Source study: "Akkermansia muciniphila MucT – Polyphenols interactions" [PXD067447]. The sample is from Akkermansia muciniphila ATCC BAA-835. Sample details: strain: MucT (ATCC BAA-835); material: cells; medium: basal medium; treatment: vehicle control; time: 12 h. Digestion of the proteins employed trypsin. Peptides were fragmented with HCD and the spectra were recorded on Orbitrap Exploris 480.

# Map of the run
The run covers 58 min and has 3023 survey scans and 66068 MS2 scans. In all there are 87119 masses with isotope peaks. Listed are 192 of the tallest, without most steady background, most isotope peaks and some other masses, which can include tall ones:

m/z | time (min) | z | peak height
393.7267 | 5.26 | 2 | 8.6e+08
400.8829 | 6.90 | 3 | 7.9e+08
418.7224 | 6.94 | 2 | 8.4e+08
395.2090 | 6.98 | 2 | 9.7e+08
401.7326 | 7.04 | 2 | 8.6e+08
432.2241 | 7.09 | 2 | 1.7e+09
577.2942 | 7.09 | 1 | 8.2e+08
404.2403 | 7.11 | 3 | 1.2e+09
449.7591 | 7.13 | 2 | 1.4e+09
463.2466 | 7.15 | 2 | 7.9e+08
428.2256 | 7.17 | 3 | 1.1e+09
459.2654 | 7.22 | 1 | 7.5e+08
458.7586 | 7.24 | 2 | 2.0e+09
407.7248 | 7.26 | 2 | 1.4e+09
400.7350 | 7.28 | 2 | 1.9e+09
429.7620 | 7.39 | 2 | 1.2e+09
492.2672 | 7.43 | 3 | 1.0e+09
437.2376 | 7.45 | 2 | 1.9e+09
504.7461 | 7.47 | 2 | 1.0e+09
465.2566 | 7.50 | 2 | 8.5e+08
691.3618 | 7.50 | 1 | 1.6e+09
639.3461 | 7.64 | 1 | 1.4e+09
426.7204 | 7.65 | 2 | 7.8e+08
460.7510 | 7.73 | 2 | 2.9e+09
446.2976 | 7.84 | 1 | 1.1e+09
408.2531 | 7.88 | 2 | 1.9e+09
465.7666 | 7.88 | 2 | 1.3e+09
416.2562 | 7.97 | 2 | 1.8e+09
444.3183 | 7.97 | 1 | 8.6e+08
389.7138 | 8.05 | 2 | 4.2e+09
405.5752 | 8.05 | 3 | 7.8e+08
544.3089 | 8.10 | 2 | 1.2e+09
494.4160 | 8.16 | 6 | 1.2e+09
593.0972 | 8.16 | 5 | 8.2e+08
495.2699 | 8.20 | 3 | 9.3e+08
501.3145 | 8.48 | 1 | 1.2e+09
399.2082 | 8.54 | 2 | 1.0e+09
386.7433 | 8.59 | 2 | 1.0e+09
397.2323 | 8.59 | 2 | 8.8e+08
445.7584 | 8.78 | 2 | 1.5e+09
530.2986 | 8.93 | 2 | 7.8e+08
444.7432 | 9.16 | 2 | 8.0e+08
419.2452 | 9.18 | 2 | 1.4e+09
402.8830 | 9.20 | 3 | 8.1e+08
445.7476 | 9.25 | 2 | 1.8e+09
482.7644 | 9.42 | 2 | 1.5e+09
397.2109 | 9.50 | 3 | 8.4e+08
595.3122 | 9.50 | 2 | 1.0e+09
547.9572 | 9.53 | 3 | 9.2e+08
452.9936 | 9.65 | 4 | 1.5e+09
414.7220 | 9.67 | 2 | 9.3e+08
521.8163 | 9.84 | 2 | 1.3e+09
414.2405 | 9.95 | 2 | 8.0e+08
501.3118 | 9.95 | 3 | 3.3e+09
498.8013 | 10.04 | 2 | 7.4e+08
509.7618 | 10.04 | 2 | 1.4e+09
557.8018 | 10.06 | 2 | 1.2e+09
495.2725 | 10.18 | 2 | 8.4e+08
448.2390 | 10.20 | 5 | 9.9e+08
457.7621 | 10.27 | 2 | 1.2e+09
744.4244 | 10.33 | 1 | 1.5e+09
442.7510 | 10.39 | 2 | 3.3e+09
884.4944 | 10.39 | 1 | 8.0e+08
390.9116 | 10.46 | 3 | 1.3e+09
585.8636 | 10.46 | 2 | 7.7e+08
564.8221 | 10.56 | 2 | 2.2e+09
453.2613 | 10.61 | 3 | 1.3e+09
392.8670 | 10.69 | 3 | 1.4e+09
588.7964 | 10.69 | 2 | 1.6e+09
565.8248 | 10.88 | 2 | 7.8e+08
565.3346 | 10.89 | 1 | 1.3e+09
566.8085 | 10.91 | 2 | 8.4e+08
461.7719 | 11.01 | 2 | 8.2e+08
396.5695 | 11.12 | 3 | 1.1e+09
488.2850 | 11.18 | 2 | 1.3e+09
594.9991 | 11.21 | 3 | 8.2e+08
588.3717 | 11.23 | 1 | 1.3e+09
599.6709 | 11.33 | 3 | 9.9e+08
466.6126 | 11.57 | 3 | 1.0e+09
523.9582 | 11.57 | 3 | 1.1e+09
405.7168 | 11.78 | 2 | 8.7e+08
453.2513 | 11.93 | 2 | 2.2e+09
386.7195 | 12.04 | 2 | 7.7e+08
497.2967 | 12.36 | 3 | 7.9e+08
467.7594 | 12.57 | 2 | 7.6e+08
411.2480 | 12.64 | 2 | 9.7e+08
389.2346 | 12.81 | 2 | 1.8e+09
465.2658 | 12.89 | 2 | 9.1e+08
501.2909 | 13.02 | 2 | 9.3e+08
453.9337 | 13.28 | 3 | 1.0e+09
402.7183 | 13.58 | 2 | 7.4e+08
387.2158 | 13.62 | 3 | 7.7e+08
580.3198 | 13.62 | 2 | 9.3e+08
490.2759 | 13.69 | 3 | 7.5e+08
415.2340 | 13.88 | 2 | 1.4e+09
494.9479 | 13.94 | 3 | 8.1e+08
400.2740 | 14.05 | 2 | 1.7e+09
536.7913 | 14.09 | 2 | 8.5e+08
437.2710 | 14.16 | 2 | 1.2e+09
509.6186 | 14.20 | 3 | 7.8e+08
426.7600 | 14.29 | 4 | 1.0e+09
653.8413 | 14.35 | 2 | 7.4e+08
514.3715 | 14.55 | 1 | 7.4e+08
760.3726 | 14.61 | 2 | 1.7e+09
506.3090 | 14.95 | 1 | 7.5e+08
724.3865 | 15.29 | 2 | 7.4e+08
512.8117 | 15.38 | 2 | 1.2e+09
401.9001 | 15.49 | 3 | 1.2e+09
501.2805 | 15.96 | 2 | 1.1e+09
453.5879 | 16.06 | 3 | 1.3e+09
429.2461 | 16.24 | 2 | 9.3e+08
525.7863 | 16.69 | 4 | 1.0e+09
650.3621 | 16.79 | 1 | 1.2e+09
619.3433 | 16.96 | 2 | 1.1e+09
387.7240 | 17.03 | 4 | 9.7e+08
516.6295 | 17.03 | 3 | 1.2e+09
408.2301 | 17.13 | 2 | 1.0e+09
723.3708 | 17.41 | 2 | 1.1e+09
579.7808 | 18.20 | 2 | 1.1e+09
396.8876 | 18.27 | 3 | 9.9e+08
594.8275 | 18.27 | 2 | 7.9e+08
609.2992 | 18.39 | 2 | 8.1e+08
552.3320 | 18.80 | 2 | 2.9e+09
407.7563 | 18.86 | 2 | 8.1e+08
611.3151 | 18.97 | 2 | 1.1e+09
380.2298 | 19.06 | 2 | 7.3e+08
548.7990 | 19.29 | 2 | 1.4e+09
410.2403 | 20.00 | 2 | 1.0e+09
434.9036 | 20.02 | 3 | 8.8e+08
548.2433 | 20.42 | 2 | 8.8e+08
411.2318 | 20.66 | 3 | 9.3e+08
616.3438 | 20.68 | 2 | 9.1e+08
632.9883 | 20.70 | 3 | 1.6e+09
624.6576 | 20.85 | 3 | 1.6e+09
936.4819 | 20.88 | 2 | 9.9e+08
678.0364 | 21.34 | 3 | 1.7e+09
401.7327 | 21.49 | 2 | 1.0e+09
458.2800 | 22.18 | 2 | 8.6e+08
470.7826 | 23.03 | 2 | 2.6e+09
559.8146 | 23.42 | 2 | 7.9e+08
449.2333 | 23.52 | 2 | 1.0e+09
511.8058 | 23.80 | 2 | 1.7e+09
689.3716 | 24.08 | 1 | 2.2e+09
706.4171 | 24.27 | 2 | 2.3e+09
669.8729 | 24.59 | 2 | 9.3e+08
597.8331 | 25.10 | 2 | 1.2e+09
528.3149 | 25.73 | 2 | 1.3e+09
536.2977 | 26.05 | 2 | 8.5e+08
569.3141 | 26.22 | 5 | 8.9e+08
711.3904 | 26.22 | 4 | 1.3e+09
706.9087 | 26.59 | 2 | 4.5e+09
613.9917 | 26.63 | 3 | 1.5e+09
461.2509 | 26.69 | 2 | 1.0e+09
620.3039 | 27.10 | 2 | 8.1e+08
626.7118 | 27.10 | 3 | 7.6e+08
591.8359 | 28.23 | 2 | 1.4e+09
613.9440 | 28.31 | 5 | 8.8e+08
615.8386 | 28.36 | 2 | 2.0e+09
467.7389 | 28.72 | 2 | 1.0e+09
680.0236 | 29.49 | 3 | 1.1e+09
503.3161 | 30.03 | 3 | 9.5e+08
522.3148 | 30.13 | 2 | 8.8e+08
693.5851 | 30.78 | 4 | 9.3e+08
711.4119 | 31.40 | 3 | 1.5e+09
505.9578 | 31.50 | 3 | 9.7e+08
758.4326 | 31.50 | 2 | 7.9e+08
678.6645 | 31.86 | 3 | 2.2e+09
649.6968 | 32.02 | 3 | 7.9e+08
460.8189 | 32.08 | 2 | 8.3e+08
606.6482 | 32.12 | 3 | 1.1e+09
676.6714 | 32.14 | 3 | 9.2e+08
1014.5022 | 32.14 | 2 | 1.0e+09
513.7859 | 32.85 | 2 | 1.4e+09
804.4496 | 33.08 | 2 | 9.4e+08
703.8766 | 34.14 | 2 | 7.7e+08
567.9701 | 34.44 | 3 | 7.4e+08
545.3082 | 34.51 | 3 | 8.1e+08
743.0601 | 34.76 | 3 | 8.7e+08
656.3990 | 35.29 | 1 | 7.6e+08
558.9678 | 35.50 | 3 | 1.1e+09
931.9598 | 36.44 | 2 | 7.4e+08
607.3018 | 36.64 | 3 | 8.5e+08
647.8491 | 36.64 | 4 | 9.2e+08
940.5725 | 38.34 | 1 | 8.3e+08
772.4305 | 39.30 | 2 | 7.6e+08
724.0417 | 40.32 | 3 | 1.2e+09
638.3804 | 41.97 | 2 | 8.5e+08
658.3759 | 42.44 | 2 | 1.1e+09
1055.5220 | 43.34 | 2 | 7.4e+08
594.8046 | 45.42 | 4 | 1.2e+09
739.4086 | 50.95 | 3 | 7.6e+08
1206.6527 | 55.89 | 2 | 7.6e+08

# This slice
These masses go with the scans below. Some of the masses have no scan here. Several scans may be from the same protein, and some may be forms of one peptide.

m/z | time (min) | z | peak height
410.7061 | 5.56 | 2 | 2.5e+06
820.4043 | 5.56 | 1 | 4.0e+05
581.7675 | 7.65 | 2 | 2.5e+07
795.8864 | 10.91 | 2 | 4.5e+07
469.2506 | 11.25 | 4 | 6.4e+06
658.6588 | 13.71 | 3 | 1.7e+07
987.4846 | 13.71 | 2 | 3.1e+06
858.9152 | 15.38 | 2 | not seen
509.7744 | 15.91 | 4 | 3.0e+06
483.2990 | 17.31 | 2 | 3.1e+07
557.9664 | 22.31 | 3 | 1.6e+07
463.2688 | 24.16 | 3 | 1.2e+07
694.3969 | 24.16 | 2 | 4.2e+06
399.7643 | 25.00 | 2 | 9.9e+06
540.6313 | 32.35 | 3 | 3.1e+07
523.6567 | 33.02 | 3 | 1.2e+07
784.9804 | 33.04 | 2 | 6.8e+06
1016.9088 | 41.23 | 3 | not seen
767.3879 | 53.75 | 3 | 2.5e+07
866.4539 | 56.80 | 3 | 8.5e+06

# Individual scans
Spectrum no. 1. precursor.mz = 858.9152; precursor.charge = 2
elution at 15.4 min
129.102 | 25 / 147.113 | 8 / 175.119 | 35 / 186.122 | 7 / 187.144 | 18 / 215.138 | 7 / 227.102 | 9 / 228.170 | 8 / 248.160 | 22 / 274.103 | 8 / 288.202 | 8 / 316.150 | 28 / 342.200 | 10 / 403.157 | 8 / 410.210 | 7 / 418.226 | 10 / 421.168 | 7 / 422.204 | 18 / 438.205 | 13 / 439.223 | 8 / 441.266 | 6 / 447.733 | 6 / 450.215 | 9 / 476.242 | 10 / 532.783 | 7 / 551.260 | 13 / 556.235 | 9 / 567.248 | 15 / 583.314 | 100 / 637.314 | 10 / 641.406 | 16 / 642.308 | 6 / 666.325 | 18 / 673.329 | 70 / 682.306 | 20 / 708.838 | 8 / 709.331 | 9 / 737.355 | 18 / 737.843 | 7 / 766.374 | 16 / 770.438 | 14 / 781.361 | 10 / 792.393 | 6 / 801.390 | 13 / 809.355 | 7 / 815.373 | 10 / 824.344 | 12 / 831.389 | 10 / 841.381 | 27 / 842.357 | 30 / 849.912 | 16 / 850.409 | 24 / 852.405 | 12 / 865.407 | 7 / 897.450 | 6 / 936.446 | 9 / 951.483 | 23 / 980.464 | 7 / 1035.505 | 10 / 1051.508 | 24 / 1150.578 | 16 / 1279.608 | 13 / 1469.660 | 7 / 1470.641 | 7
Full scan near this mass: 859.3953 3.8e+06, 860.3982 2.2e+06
Candidates, best first:
  DKGHEVAQAVMTSDTK, 99%
From: Arginine biosynthesis bifunctional protein ArgJ (argJ, B2UKZ7)
Marked peaks: y1 at 147.113; y2 at 248.160; y4 at 450.215; y5 at 551.260; y6 at 682.306; y7 at 781.361; y8 at 852.405; y9 at 980.464; y10 at 1051.508; y11 at 1150.578; y12 at 1279.608; y13^2+ at 708.838; y15^2+ at 801.390; b4 at 438.205; b5 at 567.248; b6 at 666.325; b7 at 737.355; b8 at 865.407; b9 at 936.446; b10 at 1035.505; b14 at 1469.660; y1-18 at 129.102; y15-18^2+ at 792.393; b2-17 at 227.102; a4 at 410.210; parent-18^2+ at 849.912; parent-17^2+ at 850.409

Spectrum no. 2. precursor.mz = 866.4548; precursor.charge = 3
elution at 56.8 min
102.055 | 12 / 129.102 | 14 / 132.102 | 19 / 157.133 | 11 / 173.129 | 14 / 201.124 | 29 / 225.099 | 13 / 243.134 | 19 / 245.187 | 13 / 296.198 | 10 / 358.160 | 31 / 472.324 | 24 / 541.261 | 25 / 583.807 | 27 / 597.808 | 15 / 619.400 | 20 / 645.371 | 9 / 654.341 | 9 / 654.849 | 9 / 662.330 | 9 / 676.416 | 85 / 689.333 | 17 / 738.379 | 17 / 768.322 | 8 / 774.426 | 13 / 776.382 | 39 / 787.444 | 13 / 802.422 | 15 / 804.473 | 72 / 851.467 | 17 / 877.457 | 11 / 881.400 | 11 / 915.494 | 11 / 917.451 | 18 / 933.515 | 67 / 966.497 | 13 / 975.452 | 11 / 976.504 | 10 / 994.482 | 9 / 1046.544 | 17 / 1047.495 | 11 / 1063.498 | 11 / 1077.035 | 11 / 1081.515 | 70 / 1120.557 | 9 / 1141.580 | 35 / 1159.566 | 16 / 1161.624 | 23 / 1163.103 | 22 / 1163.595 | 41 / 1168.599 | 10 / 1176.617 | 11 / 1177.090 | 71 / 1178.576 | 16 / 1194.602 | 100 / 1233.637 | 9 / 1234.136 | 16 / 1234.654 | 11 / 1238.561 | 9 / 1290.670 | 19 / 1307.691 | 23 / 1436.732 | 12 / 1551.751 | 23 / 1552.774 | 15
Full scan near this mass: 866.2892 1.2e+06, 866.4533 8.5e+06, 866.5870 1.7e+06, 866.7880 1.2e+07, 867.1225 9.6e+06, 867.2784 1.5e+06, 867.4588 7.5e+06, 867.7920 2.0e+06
Candidates, best first:
  LSIGTEHIDDILEDLEQGFRAIL, 99%
From: O-acetylhomoserine/O-acetylserine sulfhydrylase (Amuc_2013, B2UP52)
Marked peaks: y1 at 132.102; y2 at 245.187; y4 at 472.324; y5 at 619.400; y6 at 676.416; y7 at 804.473; y8 at 933.515; y10 at 1161.624; y11 at 1290.670; b2 at 201.124; b7 at 738.379; b8 at 851.467; b9 at 966.497; b10 at 1081.515; b10^2+ at 541.261; b11 at 1194.602; b11^2+ at 597.808; b12 at 1307.691; b12^2+ at 654.341; b13 at 1436.732; b14 at 1551.751; b14^2+ at 776.382; b20^2+ at 1141.580; b21^2+ at 1177.090; b22^2+ at 1233.637; y7-17 at 787.444; y8-18 at 915.494; y22-17^2+ at 1234.136; b3-18 at 296.198; a2 at 173.129; internal LE at 243.134; internal LED at 358.160; imm E at 102.055

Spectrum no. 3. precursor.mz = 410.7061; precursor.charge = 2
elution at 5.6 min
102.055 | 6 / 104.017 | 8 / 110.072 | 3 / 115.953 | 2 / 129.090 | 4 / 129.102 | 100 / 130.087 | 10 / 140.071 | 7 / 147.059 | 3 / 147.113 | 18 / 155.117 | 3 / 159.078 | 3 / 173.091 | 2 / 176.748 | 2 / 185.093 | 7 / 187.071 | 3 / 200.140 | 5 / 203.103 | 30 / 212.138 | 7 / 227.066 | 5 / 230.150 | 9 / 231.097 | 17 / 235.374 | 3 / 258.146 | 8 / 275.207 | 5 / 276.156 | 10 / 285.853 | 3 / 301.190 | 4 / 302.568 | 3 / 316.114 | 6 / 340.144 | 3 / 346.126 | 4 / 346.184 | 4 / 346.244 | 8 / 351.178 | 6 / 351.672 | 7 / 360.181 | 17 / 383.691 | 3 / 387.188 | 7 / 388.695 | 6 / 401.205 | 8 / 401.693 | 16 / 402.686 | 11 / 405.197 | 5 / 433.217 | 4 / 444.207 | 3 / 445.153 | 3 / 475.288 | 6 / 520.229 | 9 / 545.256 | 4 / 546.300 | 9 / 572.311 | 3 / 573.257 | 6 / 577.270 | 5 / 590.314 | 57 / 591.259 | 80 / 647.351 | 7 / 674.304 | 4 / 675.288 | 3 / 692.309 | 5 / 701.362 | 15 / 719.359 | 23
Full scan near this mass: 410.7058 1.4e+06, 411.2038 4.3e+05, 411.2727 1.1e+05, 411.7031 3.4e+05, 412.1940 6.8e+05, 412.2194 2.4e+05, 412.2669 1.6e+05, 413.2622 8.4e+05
Candidates, best first:
  TEDEAKK, 99%
From: Arginine biosynthesis bifunctional protein ArgJ (argJ, B2UKZ7)
Marked peaks: y1 at 147.113; y2 at 275.207; y3 at 346.244; y4 at 475.288; y5 at 590.314; y6 at 719.359; y6^2+ at 360.181; b2 at 231.097; b3 at 346.126; b6 at 674.304; y1-18 at 129.102; y1-17 at 130.087; y5-18 at 572.311; y6-18^2+ at 351.178; y6-17^2+ at 351.672; a2 at 203.103; internal DEA at 316.114; internal DEAK at 444.207; internal EDEA at 445.153; imm E at 102.055

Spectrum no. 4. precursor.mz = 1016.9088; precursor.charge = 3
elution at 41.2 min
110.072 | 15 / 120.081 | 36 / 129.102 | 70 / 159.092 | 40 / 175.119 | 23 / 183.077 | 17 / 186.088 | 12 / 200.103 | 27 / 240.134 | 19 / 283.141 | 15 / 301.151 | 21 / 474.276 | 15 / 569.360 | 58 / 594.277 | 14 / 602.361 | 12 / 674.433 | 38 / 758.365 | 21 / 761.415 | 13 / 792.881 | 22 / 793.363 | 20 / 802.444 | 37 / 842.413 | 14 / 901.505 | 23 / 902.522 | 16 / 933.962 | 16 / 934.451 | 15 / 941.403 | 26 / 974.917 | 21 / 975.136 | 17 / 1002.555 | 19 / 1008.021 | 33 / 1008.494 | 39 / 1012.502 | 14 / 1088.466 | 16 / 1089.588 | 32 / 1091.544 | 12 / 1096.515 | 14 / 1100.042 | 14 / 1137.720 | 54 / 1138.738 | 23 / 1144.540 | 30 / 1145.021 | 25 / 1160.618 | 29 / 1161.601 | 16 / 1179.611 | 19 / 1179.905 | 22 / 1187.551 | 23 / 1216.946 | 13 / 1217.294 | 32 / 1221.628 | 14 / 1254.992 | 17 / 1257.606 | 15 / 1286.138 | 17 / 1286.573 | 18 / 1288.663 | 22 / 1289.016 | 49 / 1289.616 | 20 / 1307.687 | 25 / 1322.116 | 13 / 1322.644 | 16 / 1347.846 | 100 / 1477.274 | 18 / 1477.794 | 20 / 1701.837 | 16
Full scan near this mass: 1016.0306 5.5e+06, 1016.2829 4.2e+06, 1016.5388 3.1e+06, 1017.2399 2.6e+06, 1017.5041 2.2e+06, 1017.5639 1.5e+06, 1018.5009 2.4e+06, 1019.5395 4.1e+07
Candidates, best first:
  GREPASNNDFVSKLSVPIPNKILNLAVR, 60%
From: a variant or close relative of Uncharacterized protein (Amuc_1663, B2UM37), if the peptide is right
Marked peaks: y1 at 175.119; y10 at 1137.720; y10^2+ at 569.360; y12 at 1347.846; y12^2+ at 674.433; b9 at 941.403; b10 at 1088.466; b11 at 1187.551; b11^2+ at 594.277; b16 at 1701.837; b15-18^2+ at 792.881; b16-18^2+ at 842.413; imm F at 120.081

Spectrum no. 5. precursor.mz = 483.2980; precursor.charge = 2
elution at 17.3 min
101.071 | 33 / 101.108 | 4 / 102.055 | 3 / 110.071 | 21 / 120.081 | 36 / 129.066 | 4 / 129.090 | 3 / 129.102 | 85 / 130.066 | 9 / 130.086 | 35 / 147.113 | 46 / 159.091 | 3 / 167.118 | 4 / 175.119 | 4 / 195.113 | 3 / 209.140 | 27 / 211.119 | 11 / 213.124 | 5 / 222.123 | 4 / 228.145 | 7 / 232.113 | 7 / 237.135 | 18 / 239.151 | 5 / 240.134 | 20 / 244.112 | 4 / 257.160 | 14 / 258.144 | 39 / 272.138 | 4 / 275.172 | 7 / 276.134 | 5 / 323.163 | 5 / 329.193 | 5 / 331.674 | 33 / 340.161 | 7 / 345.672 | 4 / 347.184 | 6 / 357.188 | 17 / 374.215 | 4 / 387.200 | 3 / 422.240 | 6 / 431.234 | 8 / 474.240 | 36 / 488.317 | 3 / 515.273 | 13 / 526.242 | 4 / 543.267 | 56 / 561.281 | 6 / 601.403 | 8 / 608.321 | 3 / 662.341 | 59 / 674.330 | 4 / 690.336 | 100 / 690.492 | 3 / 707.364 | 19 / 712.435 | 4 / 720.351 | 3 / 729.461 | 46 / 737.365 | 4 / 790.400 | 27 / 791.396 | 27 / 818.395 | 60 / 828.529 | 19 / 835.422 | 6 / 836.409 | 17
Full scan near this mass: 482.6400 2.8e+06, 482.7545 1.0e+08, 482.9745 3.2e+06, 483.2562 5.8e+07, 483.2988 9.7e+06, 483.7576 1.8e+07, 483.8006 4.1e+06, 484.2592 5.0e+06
Candidates, best first:
  HVQILISR, 90%
From: Uncharacterized protein (Amuc_1663, B2UM37)
Marked peaks: y1 at 175.119; y4 at 488.317; y5 at 601.403; y6 at 729.461; y7 at 828.529; b2 at 237.135; y6-17 at 712.435; b3-18 at 347.184; a2 at 209.140; imm Q at 101.071; imm H at 110.071
Probable co-eluting peptide: AREWFQK [z=2] - y1 at 147.113; b2 at 228.145; y2 at 275.172; b3 at 357.188; y3 at 422.240; b4 at 543.267; y4 at 608.321; b5 at 690.336; y5 at 737.365; b6 at 818.395

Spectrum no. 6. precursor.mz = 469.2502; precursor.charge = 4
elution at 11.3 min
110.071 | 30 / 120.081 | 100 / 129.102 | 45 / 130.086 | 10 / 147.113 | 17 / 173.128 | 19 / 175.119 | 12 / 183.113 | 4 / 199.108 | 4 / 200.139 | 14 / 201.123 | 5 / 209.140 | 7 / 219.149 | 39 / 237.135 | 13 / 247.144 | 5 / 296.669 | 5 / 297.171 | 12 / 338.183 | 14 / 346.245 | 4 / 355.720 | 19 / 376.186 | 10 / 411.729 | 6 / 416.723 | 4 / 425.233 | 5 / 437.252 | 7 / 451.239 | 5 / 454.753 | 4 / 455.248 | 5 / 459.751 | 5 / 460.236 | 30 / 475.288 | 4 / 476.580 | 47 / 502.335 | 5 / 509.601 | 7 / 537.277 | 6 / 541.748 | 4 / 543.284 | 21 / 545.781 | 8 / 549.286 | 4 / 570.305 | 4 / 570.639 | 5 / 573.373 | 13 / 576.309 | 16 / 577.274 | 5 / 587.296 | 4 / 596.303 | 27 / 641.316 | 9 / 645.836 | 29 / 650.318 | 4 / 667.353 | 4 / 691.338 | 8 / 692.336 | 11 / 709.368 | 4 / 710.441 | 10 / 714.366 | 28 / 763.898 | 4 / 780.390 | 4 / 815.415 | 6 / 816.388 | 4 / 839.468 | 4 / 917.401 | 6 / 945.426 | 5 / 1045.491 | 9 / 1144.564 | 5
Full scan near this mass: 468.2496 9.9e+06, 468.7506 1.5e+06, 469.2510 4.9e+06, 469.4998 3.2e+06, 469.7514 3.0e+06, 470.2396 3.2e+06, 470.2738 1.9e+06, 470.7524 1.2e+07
Against scan 3, this peptide measures about 1053.57 Da heavier. Shared peaks include that scan's y1, y3 and y4.
Candidates, best first:
  FVTVHVTGGRTEDEAKK, 99%
From: Arginine biosynthesis bifunctional protein ArgJ (argJ, B2UKZ7)
Marked peaks: y1 at 147.113; y3 at 346.245; y4 at 475.288; y10^2+ at 545.781; y11^2+ at 596.303; y12^2+ at 645.836; y13^2+ at 714.366; y13^3+ at 476.580; y14^2+ at 763.898; y14^3+ at 509.601; y15^3+ at 543.284; y16^3+ at 576.309; b2 at 247.144; y1-18 at 129.102; y1-17 at 130.086; y11-18^2+ at 587.296; a2 at 219.149; internal VT-28 at 173.128; internal VT-18 at 183.113; internal AK at 200.139; internal VT at 201.123; internal VH-28 at 209.140; internal VH at 237.135; internal TVH at 338.183; internal VTVH at 437.252; imm H at 110.071; imm F at 120.081

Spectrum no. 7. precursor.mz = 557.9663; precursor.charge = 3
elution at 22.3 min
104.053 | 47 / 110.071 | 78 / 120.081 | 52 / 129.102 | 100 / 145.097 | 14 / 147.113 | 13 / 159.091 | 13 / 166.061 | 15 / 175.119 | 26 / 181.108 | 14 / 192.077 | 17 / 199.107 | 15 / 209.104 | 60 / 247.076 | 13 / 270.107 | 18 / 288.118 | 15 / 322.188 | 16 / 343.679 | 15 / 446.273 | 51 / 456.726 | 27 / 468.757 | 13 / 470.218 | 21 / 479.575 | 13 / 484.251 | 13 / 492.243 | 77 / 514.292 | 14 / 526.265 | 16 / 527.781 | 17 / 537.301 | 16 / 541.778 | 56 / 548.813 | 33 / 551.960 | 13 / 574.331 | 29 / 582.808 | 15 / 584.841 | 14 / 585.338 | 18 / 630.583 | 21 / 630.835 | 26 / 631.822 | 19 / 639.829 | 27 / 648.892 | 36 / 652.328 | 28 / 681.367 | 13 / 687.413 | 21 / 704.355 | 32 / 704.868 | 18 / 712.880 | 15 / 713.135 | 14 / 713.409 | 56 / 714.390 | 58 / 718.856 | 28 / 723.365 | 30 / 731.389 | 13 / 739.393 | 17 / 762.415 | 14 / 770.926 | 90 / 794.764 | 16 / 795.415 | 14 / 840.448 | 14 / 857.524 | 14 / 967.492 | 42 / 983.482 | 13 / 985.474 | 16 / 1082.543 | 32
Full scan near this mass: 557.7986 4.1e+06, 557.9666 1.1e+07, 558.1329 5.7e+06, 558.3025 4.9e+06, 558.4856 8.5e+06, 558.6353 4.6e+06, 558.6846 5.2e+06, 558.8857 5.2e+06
Candidates, best first:
  MDEKRPLDIQTLGR, 99%
From: Uncharacterized protein (Amuc_1663, B2UM37)
Marked peaks: y1 at 175.119; y4 at 446.273; y5 at 574.331; y6 at 687.413; y10^2+ at 584.841; y11^2+ at 648.892; y12^2+ at 713.409; y13^2+ at 770.926; b2 at 247.076; b8 at 985.474; y13-17^2+ at 762.415; parent-18^3+ at 551.960; imm M at 104.053; y10^2+ M+1 at 585.338
Probable co-eluting peptide: STKDIETHAVPTAPEKDPFADDFKK [z=5] - y1 at 147.113; y4 at 537.301; y5 at 652.328; y6 at 723.365; y8 at 967.492; b9 at 983.482; b10 at 1082.543

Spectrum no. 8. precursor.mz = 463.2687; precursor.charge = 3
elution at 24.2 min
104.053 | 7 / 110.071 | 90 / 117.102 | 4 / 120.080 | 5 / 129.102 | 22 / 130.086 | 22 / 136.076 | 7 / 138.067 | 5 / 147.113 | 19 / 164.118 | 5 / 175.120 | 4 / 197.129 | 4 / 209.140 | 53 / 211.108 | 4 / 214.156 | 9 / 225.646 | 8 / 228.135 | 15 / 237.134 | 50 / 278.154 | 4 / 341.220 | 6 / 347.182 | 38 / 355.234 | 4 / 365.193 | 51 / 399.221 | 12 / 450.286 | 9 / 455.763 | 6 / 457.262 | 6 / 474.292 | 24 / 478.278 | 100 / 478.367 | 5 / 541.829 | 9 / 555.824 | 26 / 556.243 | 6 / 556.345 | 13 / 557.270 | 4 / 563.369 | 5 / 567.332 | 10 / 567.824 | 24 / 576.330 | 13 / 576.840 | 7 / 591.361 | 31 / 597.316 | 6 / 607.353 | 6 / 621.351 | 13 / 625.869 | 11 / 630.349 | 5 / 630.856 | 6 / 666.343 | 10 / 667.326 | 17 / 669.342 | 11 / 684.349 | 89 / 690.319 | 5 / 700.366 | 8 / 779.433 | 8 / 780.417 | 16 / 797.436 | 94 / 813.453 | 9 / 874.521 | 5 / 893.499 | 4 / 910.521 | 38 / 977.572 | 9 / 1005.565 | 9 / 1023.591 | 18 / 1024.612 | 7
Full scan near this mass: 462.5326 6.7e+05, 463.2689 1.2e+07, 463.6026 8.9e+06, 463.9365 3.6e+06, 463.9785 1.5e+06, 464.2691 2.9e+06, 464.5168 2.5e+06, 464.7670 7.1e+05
Compared with scan 5, the neutral mass is about 422.20 Da heavier. The peaks in common include scan 5's b2. Moved by the same mass: that scan's y1 to 597.316 (y4 here), y4 to 910.521 (y7 here).
Candidates, best first:
  HVQILISRYMK, 99%
From: Uncharacterized protein (Amuc_1663, B2UM37)
Marked peaks: y1 at 147.113; y2 at 278.154; y4 at 597.316; y5 at 684.349; y6 at 797.436; y6^2+ at 399.221; y7 at 910.521; y7^2+ at 455.763; y9^2+ at 576.330; y10^2+ at 625.869; b2 at 237.134; b3 at 365.193; b4 at 478.278; b5 at 591.361; b8^2+ at 474.292; b9^2+ at 555.824; b10^2+ at 621.351; y1-18 at 129.102; y1-17 at 130.086; y5-18 at 666.343; y5-17 at 667.326; y7-17 at 893.499; y9-18^2+ at 567.332; y9-17^2+ at 567.824; b3-18 at 347.182; a2 at 209.140; a4 at 450.286; a5 at 563.369; parent-18^3+ at 457.262; internal VQ at 228.135; internal VQI at 341.220; internal QIL at 355.234; imm M at 104.053; imm H at 110.071; imm Y at 136.076

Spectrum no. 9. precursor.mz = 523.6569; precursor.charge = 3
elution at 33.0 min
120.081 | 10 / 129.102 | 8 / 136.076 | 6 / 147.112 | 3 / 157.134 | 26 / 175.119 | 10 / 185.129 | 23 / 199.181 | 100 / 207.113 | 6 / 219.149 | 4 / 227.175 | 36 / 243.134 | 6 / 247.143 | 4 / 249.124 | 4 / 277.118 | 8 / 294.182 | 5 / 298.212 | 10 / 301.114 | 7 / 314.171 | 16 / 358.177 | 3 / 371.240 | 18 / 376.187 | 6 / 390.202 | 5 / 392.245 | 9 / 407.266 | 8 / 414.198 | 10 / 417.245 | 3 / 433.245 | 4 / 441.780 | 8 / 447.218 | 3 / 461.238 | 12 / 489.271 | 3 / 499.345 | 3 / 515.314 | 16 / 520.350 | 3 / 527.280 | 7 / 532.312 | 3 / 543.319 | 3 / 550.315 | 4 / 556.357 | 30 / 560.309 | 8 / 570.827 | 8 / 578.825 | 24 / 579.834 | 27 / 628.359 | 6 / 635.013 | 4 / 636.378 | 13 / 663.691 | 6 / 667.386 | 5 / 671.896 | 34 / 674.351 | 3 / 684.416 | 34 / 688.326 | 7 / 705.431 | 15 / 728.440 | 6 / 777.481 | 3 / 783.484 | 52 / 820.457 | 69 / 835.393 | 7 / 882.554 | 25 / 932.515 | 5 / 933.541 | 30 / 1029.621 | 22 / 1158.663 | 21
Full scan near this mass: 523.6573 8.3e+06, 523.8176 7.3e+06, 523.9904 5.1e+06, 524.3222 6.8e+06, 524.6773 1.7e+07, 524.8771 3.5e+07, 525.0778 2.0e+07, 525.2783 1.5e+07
Candidates, best first:
  IIAIEFVVQGKPVR, 99%
From: Arginine biosynthesis bifunctional protein ArgJ (argJ, B2UKZ7)
Marked peaks: y1 at 175.119; y3 at 371.240; y5 at 556.357; y6 at 684.416; y7 at 783.484; y7^2+ at 392.245; y8 at 882.554; y8^2+ at 441.780; y9 at 1029.621; y9^2+ at 515.314; y10 at 1158.663; y10^2+ at 579.834; y11^2+ at 636.378; y12^2+ at 671.896; y13^2+ at 728.440; b2 at 227.175; b3 at 298.212; y6-17 at 667.386; y10-18^2+ at 570.827; a2 at 199.181; internal IA-28 at 157.134; internal IA at 185.129; internal FV-28 at 219.149; internal IE at 243.134; internal FV at 247.143; internal EF-28 at 249.124; internal EF at 277.118; internal AIE at 314.171; internal EFV-18 at 358.177; internal EFV at 376.187; internal IEF at 390.202; internal AIEF at 461.238; internal IEFV at 489.271; imm F at 120.081
Probable co-eluting peptide: ILDGQILFK [z=2] - y1 at 147.112; y2 at 294.182; y3 at 407.266; y4 at 520.350; b5 at 527.280; y6 at 705.431; y7 at 820.457; y8 at 933.541

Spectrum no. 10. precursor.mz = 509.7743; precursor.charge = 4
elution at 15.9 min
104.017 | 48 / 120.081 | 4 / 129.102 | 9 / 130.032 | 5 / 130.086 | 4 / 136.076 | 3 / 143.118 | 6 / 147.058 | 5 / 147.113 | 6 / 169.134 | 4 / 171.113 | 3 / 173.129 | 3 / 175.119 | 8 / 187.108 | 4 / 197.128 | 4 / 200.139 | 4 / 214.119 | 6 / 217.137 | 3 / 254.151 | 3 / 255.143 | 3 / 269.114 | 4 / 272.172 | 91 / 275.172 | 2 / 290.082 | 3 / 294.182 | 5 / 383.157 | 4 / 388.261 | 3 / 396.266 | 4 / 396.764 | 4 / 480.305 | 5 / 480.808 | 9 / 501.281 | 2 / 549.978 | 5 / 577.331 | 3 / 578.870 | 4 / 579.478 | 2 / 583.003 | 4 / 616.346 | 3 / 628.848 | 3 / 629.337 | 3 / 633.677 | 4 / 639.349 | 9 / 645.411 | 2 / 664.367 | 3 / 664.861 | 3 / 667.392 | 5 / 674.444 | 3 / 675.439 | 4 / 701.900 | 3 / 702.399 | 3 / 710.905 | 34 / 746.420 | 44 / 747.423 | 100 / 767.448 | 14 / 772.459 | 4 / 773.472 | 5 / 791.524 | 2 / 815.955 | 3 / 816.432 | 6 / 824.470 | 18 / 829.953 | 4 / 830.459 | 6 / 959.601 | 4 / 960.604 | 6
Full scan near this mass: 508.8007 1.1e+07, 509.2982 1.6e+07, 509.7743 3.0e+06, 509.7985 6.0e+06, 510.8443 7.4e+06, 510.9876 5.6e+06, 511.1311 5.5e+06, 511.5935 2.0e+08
Candidates, best first: unknown

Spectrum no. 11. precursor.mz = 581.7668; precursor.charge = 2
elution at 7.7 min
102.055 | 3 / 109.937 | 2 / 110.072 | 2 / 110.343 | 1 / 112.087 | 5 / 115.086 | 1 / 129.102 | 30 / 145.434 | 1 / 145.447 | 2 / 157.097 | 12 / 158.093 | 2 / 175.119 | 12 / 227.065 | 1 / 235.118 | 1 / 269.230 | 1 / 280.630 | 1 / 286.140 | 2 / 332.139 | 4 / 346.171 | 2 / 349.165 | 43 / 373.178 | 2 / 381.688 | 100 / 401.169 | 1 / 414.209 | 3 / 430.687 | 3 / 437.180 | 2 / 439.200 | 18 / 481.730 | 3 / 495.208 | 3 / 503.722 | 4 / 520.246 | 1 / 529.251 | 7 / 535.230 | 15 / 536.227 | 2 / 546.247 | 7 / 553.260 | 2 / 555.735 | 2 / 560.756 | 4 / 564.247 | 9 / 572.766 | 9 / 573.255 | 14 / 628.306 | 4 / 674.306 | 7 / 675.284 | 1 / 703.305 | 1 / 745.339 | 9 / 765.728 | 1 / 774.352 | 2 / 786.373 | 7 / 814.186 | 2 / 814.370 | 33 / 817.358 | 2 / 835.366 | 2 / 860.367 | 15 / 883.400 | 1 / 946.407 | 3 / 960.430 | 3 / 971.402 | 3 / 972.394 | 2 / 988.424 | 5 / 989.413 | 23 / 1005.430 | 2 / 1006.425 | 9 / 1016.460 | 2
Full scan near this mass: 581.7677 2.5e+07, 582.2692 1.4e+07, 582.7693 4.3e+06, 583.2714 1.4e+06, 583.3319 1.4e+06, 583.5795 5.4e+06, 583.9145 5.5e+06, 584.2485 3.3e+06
Candidates, best first:
  GVEDARGEC(pam)R, 90%
From: Arginine biosynthesis bifunctional protein ArgJ (argJ, B2UKZ7)
Marked peaks: y1 at 175.119; y2 at 349.165; y4 at 535.230; y5^2+ at 346.171; y6^2+ at 381.688; y7^2+ at 439.200; y8 at 1006.425; y8^2+ at 503.722; y9^2+ at 553.260; b2 at 157.097; b3 at 286.140; b4 at 401.169; b6 at 628.306; b8 at 814.370; b9 at 988.424; y1-17 at 158.093; y2-17 at 332.139; y5-17 at 674.306; y6-17 at 745.339; y6-17^2+ at 373.178; y7-17 at 860.367; y7-17^2+ at 430.687; y8-17 at 989.413; y8-17^2+ at 495.208; b9-17 at 971.402; a2 at 129.102; a8 at 786.373; parent-18^2+ at 572.766; parent-17^2+ at 573.255; internal ARGE at 414.209; imm E at 102.055; imm R-17 at 112.087

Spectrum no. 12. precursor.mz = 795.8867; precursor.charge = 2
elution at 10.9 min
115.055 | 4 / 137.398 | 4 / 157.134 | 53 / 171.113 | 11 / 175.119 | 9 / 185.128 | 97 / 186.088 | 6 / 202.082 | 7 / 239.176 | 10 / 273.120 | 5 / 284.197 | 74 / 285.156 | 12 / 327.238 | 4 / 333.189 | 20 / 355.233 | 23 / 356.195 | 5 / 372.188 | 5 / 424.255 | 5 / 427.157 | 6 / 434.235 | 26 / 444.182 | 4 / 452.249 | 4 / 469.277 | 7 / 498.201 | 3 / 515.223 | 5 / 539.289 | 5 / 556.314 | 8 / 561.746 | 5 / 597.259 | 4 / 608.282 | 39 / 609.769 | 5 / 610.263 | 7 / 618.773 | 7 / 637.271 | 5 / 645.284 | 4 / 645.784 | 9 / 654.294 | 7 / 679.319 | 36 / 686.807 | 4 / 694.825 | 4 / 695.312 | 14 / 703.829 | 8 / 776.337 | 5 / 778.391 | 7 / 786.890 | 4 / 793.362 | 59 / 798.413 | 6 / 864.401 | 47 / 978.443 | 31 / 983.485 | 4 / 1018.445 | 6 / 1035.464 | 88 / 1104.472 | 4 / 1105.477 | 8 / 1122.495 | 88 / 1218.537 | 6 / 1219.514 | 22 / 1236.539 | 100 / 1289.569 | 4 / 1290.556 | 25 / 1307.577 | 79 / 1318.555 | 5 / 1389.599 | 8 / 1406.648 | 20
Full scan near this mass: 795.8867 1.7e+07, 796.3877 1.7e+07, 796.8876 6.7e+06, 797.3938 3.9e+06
Candidates, best first:
  AIVANSGNANAC(pam)TGTR, 90%
From: Arginine biosynthesis bifunctional protein ArgJ (argJ, B2UKZ7)
Marked peaks: y1 at 175.119; y3 at 333.189; y4 at 434.235; y5 at 608.282; y6 at 679.319; y7 at 793.362; y8 at 864.401; y9 at 978.443; y10 at 1035.464; y11 at 1122.495; y11^2+ at 561.746; y12 at 1236.539; y12^2+ at 618.773; y13 at 1307.577; y13^2+ at 654.294; y14 at 1406.648; y14^2+ at 703.829; b2 at 185.128; b3 at 284.197; b4 at 355.233; b5 at 469.277; b6 at 556.314; b9 at 798.413; b11 at 983.485; y7-17 at 776.337; y10-17 at 1018.445; y11-17 at 1105.477; y12-18 at 1218.537; y12-17 at 1219.514; y12-18^2+ at 609.769; y12-17^2+ at 610.263; y13-18 at 1289.569; y13-17 at 1290.556; y13-18^2+ at 645.284; y13-17^2+ at 645.784; y14-18^2+ at 694.825; y14-17^2+ at 695.312; b5-17 at 452.249; a2 at 157.134; a4 at 327.238; internal VA at 171.113; internal AN at 186.088; internal NS at 202.082; internal ANS at 273.120; internal VAN at 285.156; internal VANS at 372.188

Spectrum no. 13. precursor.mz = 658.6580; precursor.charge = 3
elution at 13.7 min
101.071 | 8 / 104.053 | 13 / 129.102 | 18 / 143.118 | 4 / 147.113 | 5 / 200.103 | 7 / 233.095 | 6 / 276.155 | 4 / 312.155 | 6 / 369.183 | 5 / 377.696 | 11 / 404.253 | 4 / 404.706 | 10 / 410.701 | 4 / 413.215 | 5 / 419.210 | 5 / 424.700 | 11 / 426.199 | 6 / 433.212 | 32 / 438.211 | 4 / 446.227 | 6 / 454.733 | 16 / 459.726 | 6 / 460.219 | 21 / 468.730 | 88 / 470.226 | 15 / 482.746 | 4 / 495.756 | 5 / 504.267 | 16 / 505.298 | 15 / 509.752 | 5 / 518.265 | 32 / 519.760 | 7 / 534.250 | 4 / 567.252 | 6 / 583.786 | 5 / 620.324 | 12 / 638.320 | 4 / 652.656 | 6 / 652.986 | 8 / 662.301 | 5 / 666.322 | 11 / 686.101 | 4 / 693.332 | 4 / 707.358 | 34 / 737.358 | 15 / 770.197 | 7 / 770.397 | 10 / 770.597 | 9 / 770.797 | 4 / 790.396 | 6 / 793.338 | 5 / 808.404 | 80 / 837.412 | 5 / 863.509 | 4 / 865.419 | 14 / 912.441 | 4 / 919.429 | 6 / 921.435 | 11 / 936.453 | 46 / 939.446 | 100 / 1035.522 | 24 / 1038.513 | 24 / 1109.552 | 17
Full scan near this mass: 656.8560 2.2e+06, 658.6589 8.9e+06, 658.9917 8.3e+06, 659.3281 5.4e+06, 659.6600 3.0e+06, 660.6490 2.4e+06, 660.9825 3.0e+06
Relative to scan 1, this peptide measures about 257.14 Da heavier. Recurring here: scan 1's b4, b5, b6, b7, b8, b9, b10 and y1. Shifted by that mass: scan 1's y2 to 505.298 (y4 here), y4 to 707.358 (y6 here), y5 to 808.404 (y7 here), y6 to 939.446 (y8 here), y7 to 1038.513 (y9 here).
Candidates, best first:
  DKGHEVAQAVMTSDTKEK, 99%
From: Arginine biosynthesis bifunctional protein ArgJ (argJ, B2UKZ7)
Marked peaks: y1 at 147.113; y2 at 276.155; y3 at 404.253; y4 at 505.298; y5 at 620.324; y6 at 707.358; y7 at 808.404; y7^2+ at 404.706; y8 at 939.446; y8^2+ at 470.226; y9 at 1038.513; y9^2+ at 519.760; y10 at 1109.552; y15^2+ at 837.412; b4 at 438.211; b5 at 567.252; b6 at 666.322; b7 at 737.358; b7^2+ at 369.183; b8 at 865.419; b8^2+ at 433.212; b9 at 936.453; b9^2+ at 468.730; b10 at 1035.522; b10^2+ at 518.265; b11^2+ at 583.786; y1-18 at 129.102; y7-18 at 790.396; y8-18 at 921.435; b8-17^2+ at 424.700; b9-17 at 919.429; b9-18^2+ at 459.726; b9-17^2+ at 460.219; b10-17^2+ at 509.752; parent-18^3+ at 652.656; parent-17^3+ at 652.986; internal AQ at 200.103; internal MT at 233.095; imm Q at 101.071; imm M at 104.053

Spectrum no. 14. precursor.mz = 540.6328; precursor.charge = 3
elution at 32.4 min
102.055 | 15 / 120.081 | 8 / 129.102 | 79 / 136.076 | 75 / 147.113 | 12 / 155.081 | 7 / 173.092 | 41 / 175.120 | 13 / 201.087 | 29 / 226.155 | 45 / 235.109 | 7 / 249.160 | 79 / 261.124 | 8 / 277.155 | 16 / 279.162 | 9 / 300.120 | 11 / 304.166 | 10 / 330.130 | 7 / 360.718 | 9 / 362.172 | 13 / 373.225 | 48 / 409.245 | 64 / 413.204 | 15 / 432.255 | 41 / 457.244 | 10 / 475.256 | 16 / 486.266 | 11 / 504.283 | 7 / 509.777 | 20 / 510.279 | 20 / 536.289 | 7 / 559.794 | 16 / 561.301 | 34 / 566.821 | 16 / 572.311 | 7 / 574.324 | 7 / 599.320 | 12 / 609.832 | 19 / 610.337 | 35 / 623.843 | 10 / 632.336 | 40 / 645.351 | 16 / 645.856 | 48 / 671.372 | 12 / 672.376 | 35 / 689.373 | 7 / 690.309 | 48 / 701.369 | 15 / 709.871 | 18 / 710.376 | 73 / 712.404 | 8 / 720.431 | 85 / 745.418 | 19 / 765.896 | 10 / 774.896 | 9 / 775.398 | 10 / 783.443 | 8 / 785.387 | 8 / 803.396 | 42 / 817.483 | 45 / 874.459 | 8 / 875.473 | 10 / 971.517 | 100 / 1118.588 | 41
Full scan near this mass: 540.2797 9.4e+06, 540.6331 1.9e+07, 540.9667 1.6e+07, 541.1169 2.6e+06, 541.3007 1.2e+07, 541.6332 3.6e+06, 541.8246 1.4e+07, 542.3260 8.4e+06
Candidates, best first:
  IYPKFPELAEGLSR, 99%
From: Arginine biosynthesis bifunctional protein ArgJ (argJ, B2UKZ7)
Marked peaks: y1 at 175.120; y4 at 432.255; y5 at 561.301; y6 at 632.336; y7 at 745.418; y8 at 874.459; y9 at 971.517; y9^2+ at 486.266; y10 at 1118.588; y10^2+ at 559.794; y11^2+ at 623.843; y12^2+ at 672.376; b2 at 277.155; b7 at 875.473; a2 at 249.160; internal PKF at 373.225; internal YPKF at 536.289; internal PKFPE at 599.320; internal PKFPEL at 712.404; imm E at 102.055; imm F at 120.081; imm Y at 136.076
Probable co-eluting peptide: DFKPSDLPPYTLVK [z=3] - y1 at 147.113; b6 at 690.309; y6 at 720.431; b7 at 803.396; y7 at 817.483

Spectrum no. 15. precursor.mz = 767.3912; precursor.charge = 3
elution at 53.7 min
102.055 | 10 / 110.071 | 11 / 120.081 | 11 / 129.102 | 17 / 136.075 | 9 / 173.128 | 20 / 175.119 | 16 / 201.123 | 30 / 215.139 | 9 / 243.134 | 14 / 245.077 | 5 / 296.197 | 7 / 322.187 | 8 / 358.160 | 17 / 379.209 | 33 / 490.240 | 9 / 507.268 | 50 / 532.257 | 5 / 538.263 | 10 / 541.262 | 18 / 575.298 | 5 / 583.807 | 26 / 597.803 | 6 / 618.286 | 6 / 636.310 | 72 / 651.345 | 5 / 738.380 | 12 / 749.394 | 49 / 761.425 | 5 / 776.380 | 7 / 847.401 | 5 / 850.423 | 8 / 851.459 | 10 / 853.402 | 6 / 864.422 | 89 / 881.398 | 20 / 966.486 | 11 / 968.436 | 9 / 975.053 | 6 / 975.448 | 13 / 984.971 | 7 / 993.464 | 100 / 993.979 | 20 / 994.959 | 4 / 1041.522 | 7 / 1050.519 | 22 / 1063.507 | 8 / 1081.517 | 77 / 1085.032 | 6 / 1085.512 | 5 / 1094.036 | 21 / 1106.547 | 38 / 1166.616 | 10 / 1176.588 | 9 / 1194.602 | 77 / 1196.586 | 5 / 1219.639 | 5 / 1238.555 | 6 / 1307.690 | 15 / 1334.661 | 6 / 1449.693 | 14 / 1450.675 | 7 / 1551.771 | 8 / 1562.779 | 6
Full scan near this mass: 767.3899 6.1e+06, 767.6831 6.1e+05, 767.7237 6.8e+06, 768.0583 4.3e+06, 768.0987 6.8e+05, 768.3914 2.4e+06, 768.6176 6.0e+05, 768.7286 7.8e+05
Against scan 2, the neutral mass is about 297.19 Da lighter. Shared peaks include scan 2's b8, b9, b10, b10^2+, b11, b11^2+, b12 and b14^2+. Shifted by that mass: scan 2's y8 to 636.310 (y5 here), y10 to 864.422 (y7 here), y11 to 993.464 (y8 here).
Candidates, best first:
  LSIGTEHIDDILEDLEQGFR, 90%
From: O-acetylhomoserine/O-acetylserine sulfhydrylase (Amuc_2013, B2UP52)
Marked peaks: y1 at 175.119; y2 at 322.187; y3 at 379.209; y4 at 507.268; y5 at 636.310; y6 at 749.394; y7 at 864.422; y8 at 993.464; y9 at 1106.547; y10 at 1219.639; y11 at 1334.661; y12 at 1449.693; y13 at 1562.779; y14^2+ at 850.423; y17^2+ at 993.979; y18^2+ at 1050.519; y19^2+ at 1094.036; b2 at 201.123; b7 at 738.380; b8 at 851.459; b9 at 966.486; b10 at 1081.517; b10^2+ at 541.262; b11 at 1194.602; b11^2+ at 597.803; b12 at 1307.690; b14^2+ at 776.380; y4-17 at 490.240; y7-17 at 847.401; y8-18 at 975.448; y17-18^2+ at 984.971; y19-18^2+ at 1085.032; y19-17^2+ at 1085.512; b3-18 at 296.197; b10-18^2+ at 532.257; b11-18 at 1176.588; a2 at 173.128; internal LE-28 at 215.139; internal LE at 243.134; internal ED at 245.077; internal LED at 358.160; imm E at 102.055; imm H at 110.071; imm F at 120.081

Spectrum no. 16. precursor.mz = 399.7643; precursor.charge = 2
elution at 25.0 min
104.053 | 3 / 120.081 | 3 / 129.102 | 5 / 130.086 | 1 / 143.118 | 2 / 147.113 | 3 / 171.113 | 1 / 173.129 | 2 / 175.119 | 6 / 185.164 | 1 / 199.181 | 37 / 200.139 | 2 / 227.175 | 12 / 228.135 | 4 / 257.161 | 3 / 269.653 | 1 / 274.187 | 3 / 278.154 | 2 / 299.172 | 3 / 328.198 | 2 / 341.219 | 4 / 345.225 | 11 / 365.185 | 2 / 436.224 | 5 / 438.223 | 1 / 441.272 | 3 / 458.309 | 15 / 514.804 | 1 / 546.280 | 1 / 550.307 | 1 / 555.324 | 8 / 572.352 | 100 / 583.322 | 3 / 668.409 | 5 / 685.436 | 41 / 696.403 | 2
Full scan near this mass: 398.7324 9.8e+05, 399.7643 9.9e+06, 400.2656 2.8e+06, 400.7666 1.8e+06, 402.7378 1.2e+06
Candidates, best first:
  ILNLAVR, 99%
From: Uncharacterized protein (Amuc_1663, B2UM37)
Marked peaks: y1 at 175.119; y2 at 274.187; y3 at 345.225; y4 at 458.309; y5 at 572.352; y6 at 685.436; b2 at 227.175; b3 at 341.219; y2-17 at 257.161; y3-17 at 328.198; y5-17 at 555.324; y6-17 at 668.409; a2 at 199.181; internal AV-28 at 143.118; internal AV at 171.113; internal LN-28 at 200.139; internal LN at 228.135; internal NLA at 299.172

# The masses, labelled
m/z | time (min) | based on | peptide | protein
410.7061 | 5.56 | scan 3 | TEDEAKK | argJ
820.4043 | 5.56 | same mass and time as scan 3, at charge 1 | TEDEAKK | argJ
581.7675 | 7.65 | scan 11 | GVEDARGEC(pam)R | argJ
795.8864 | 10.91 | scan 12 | AIVANSGNANAC(pam)TGTR | argJ
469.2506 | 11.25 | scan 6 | FVTVHVTGGRTEDEAKK | argJ
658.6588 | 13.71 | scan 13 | DKGHEVAQAVMTSDTKEK | argJ
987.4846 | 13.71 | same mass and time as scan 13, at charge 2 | DKGHEVAQAVMTSDTKEK | argJ
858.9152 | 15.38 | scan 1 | DKGHEVAQAVMTSDTK | argJ
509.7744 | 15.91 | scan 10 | unassigned | -
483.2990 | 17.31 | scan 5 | HVQILISR | Uncharacterized protein (B2UM37)
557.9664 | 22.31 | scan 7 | MDEKRPLDIQTLGR | Uncharacterized protein (B2UM37)
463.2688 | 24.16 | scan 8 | HVQILISRYMK | Uncharacterized protein (B2UM37)
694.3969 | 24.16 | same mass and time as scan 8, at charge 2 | HVQILISRYMK | Uncharacterized protein (B2UM37)
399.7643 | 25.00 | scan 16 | ILNLAVR | Uncharacterized protein (B2UM37)
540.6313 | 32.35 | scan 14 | IYPKFPELAEGLSR | argJ
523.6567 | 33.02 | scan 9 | IIAIEFVVQGKPVR | argJ
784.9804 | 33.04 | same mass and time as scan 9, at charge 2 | IIAIEFVVQGKPVR | argJ
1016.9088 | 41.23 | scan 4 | GREPASNNDFVSKLSVPIPNKILNLAVR (uncertain) | a variant or close relative of Uncharacterized protein (B2UM37), if the peptide is right
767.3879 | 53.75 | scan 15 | LSIGTEHIDDILEDLEQGFR | O-acetylhomoserine/O-acetylserine sulfhydrylase (B2UP52)
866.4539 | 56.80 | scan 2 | LSIGTEHIDDILEDLEQGFRAIL | O-acetylhomoserine/O-acetylserine sulfhydrylase (B2UP52)

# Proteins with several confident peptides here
- Scans 1, 3, 6, 9, 11, 12, 13 and 14: 8 peptides of Arginine biosynthesis bifunctional protein ArgJ (argJ, B2UKZ7). These scans cover residues 77-102, 132-177 and 283-299 of its 417 residues.
- Scans 2 and 15: 2 peptides of O-acetylhomoserine/O-acetylserine sulfhydrylase (Amuc_2013, B2UP52). These scans cover residues 406-428 of its 428 residues.
- Scans 5, 7, 8 and 16: 4 peptides of Uncharacterized protein (Amuc_1663, B2UM37). These scans cover residues 1-14, 49-59 and 81-87 of its 118 residues. Scan 4 may belong here too.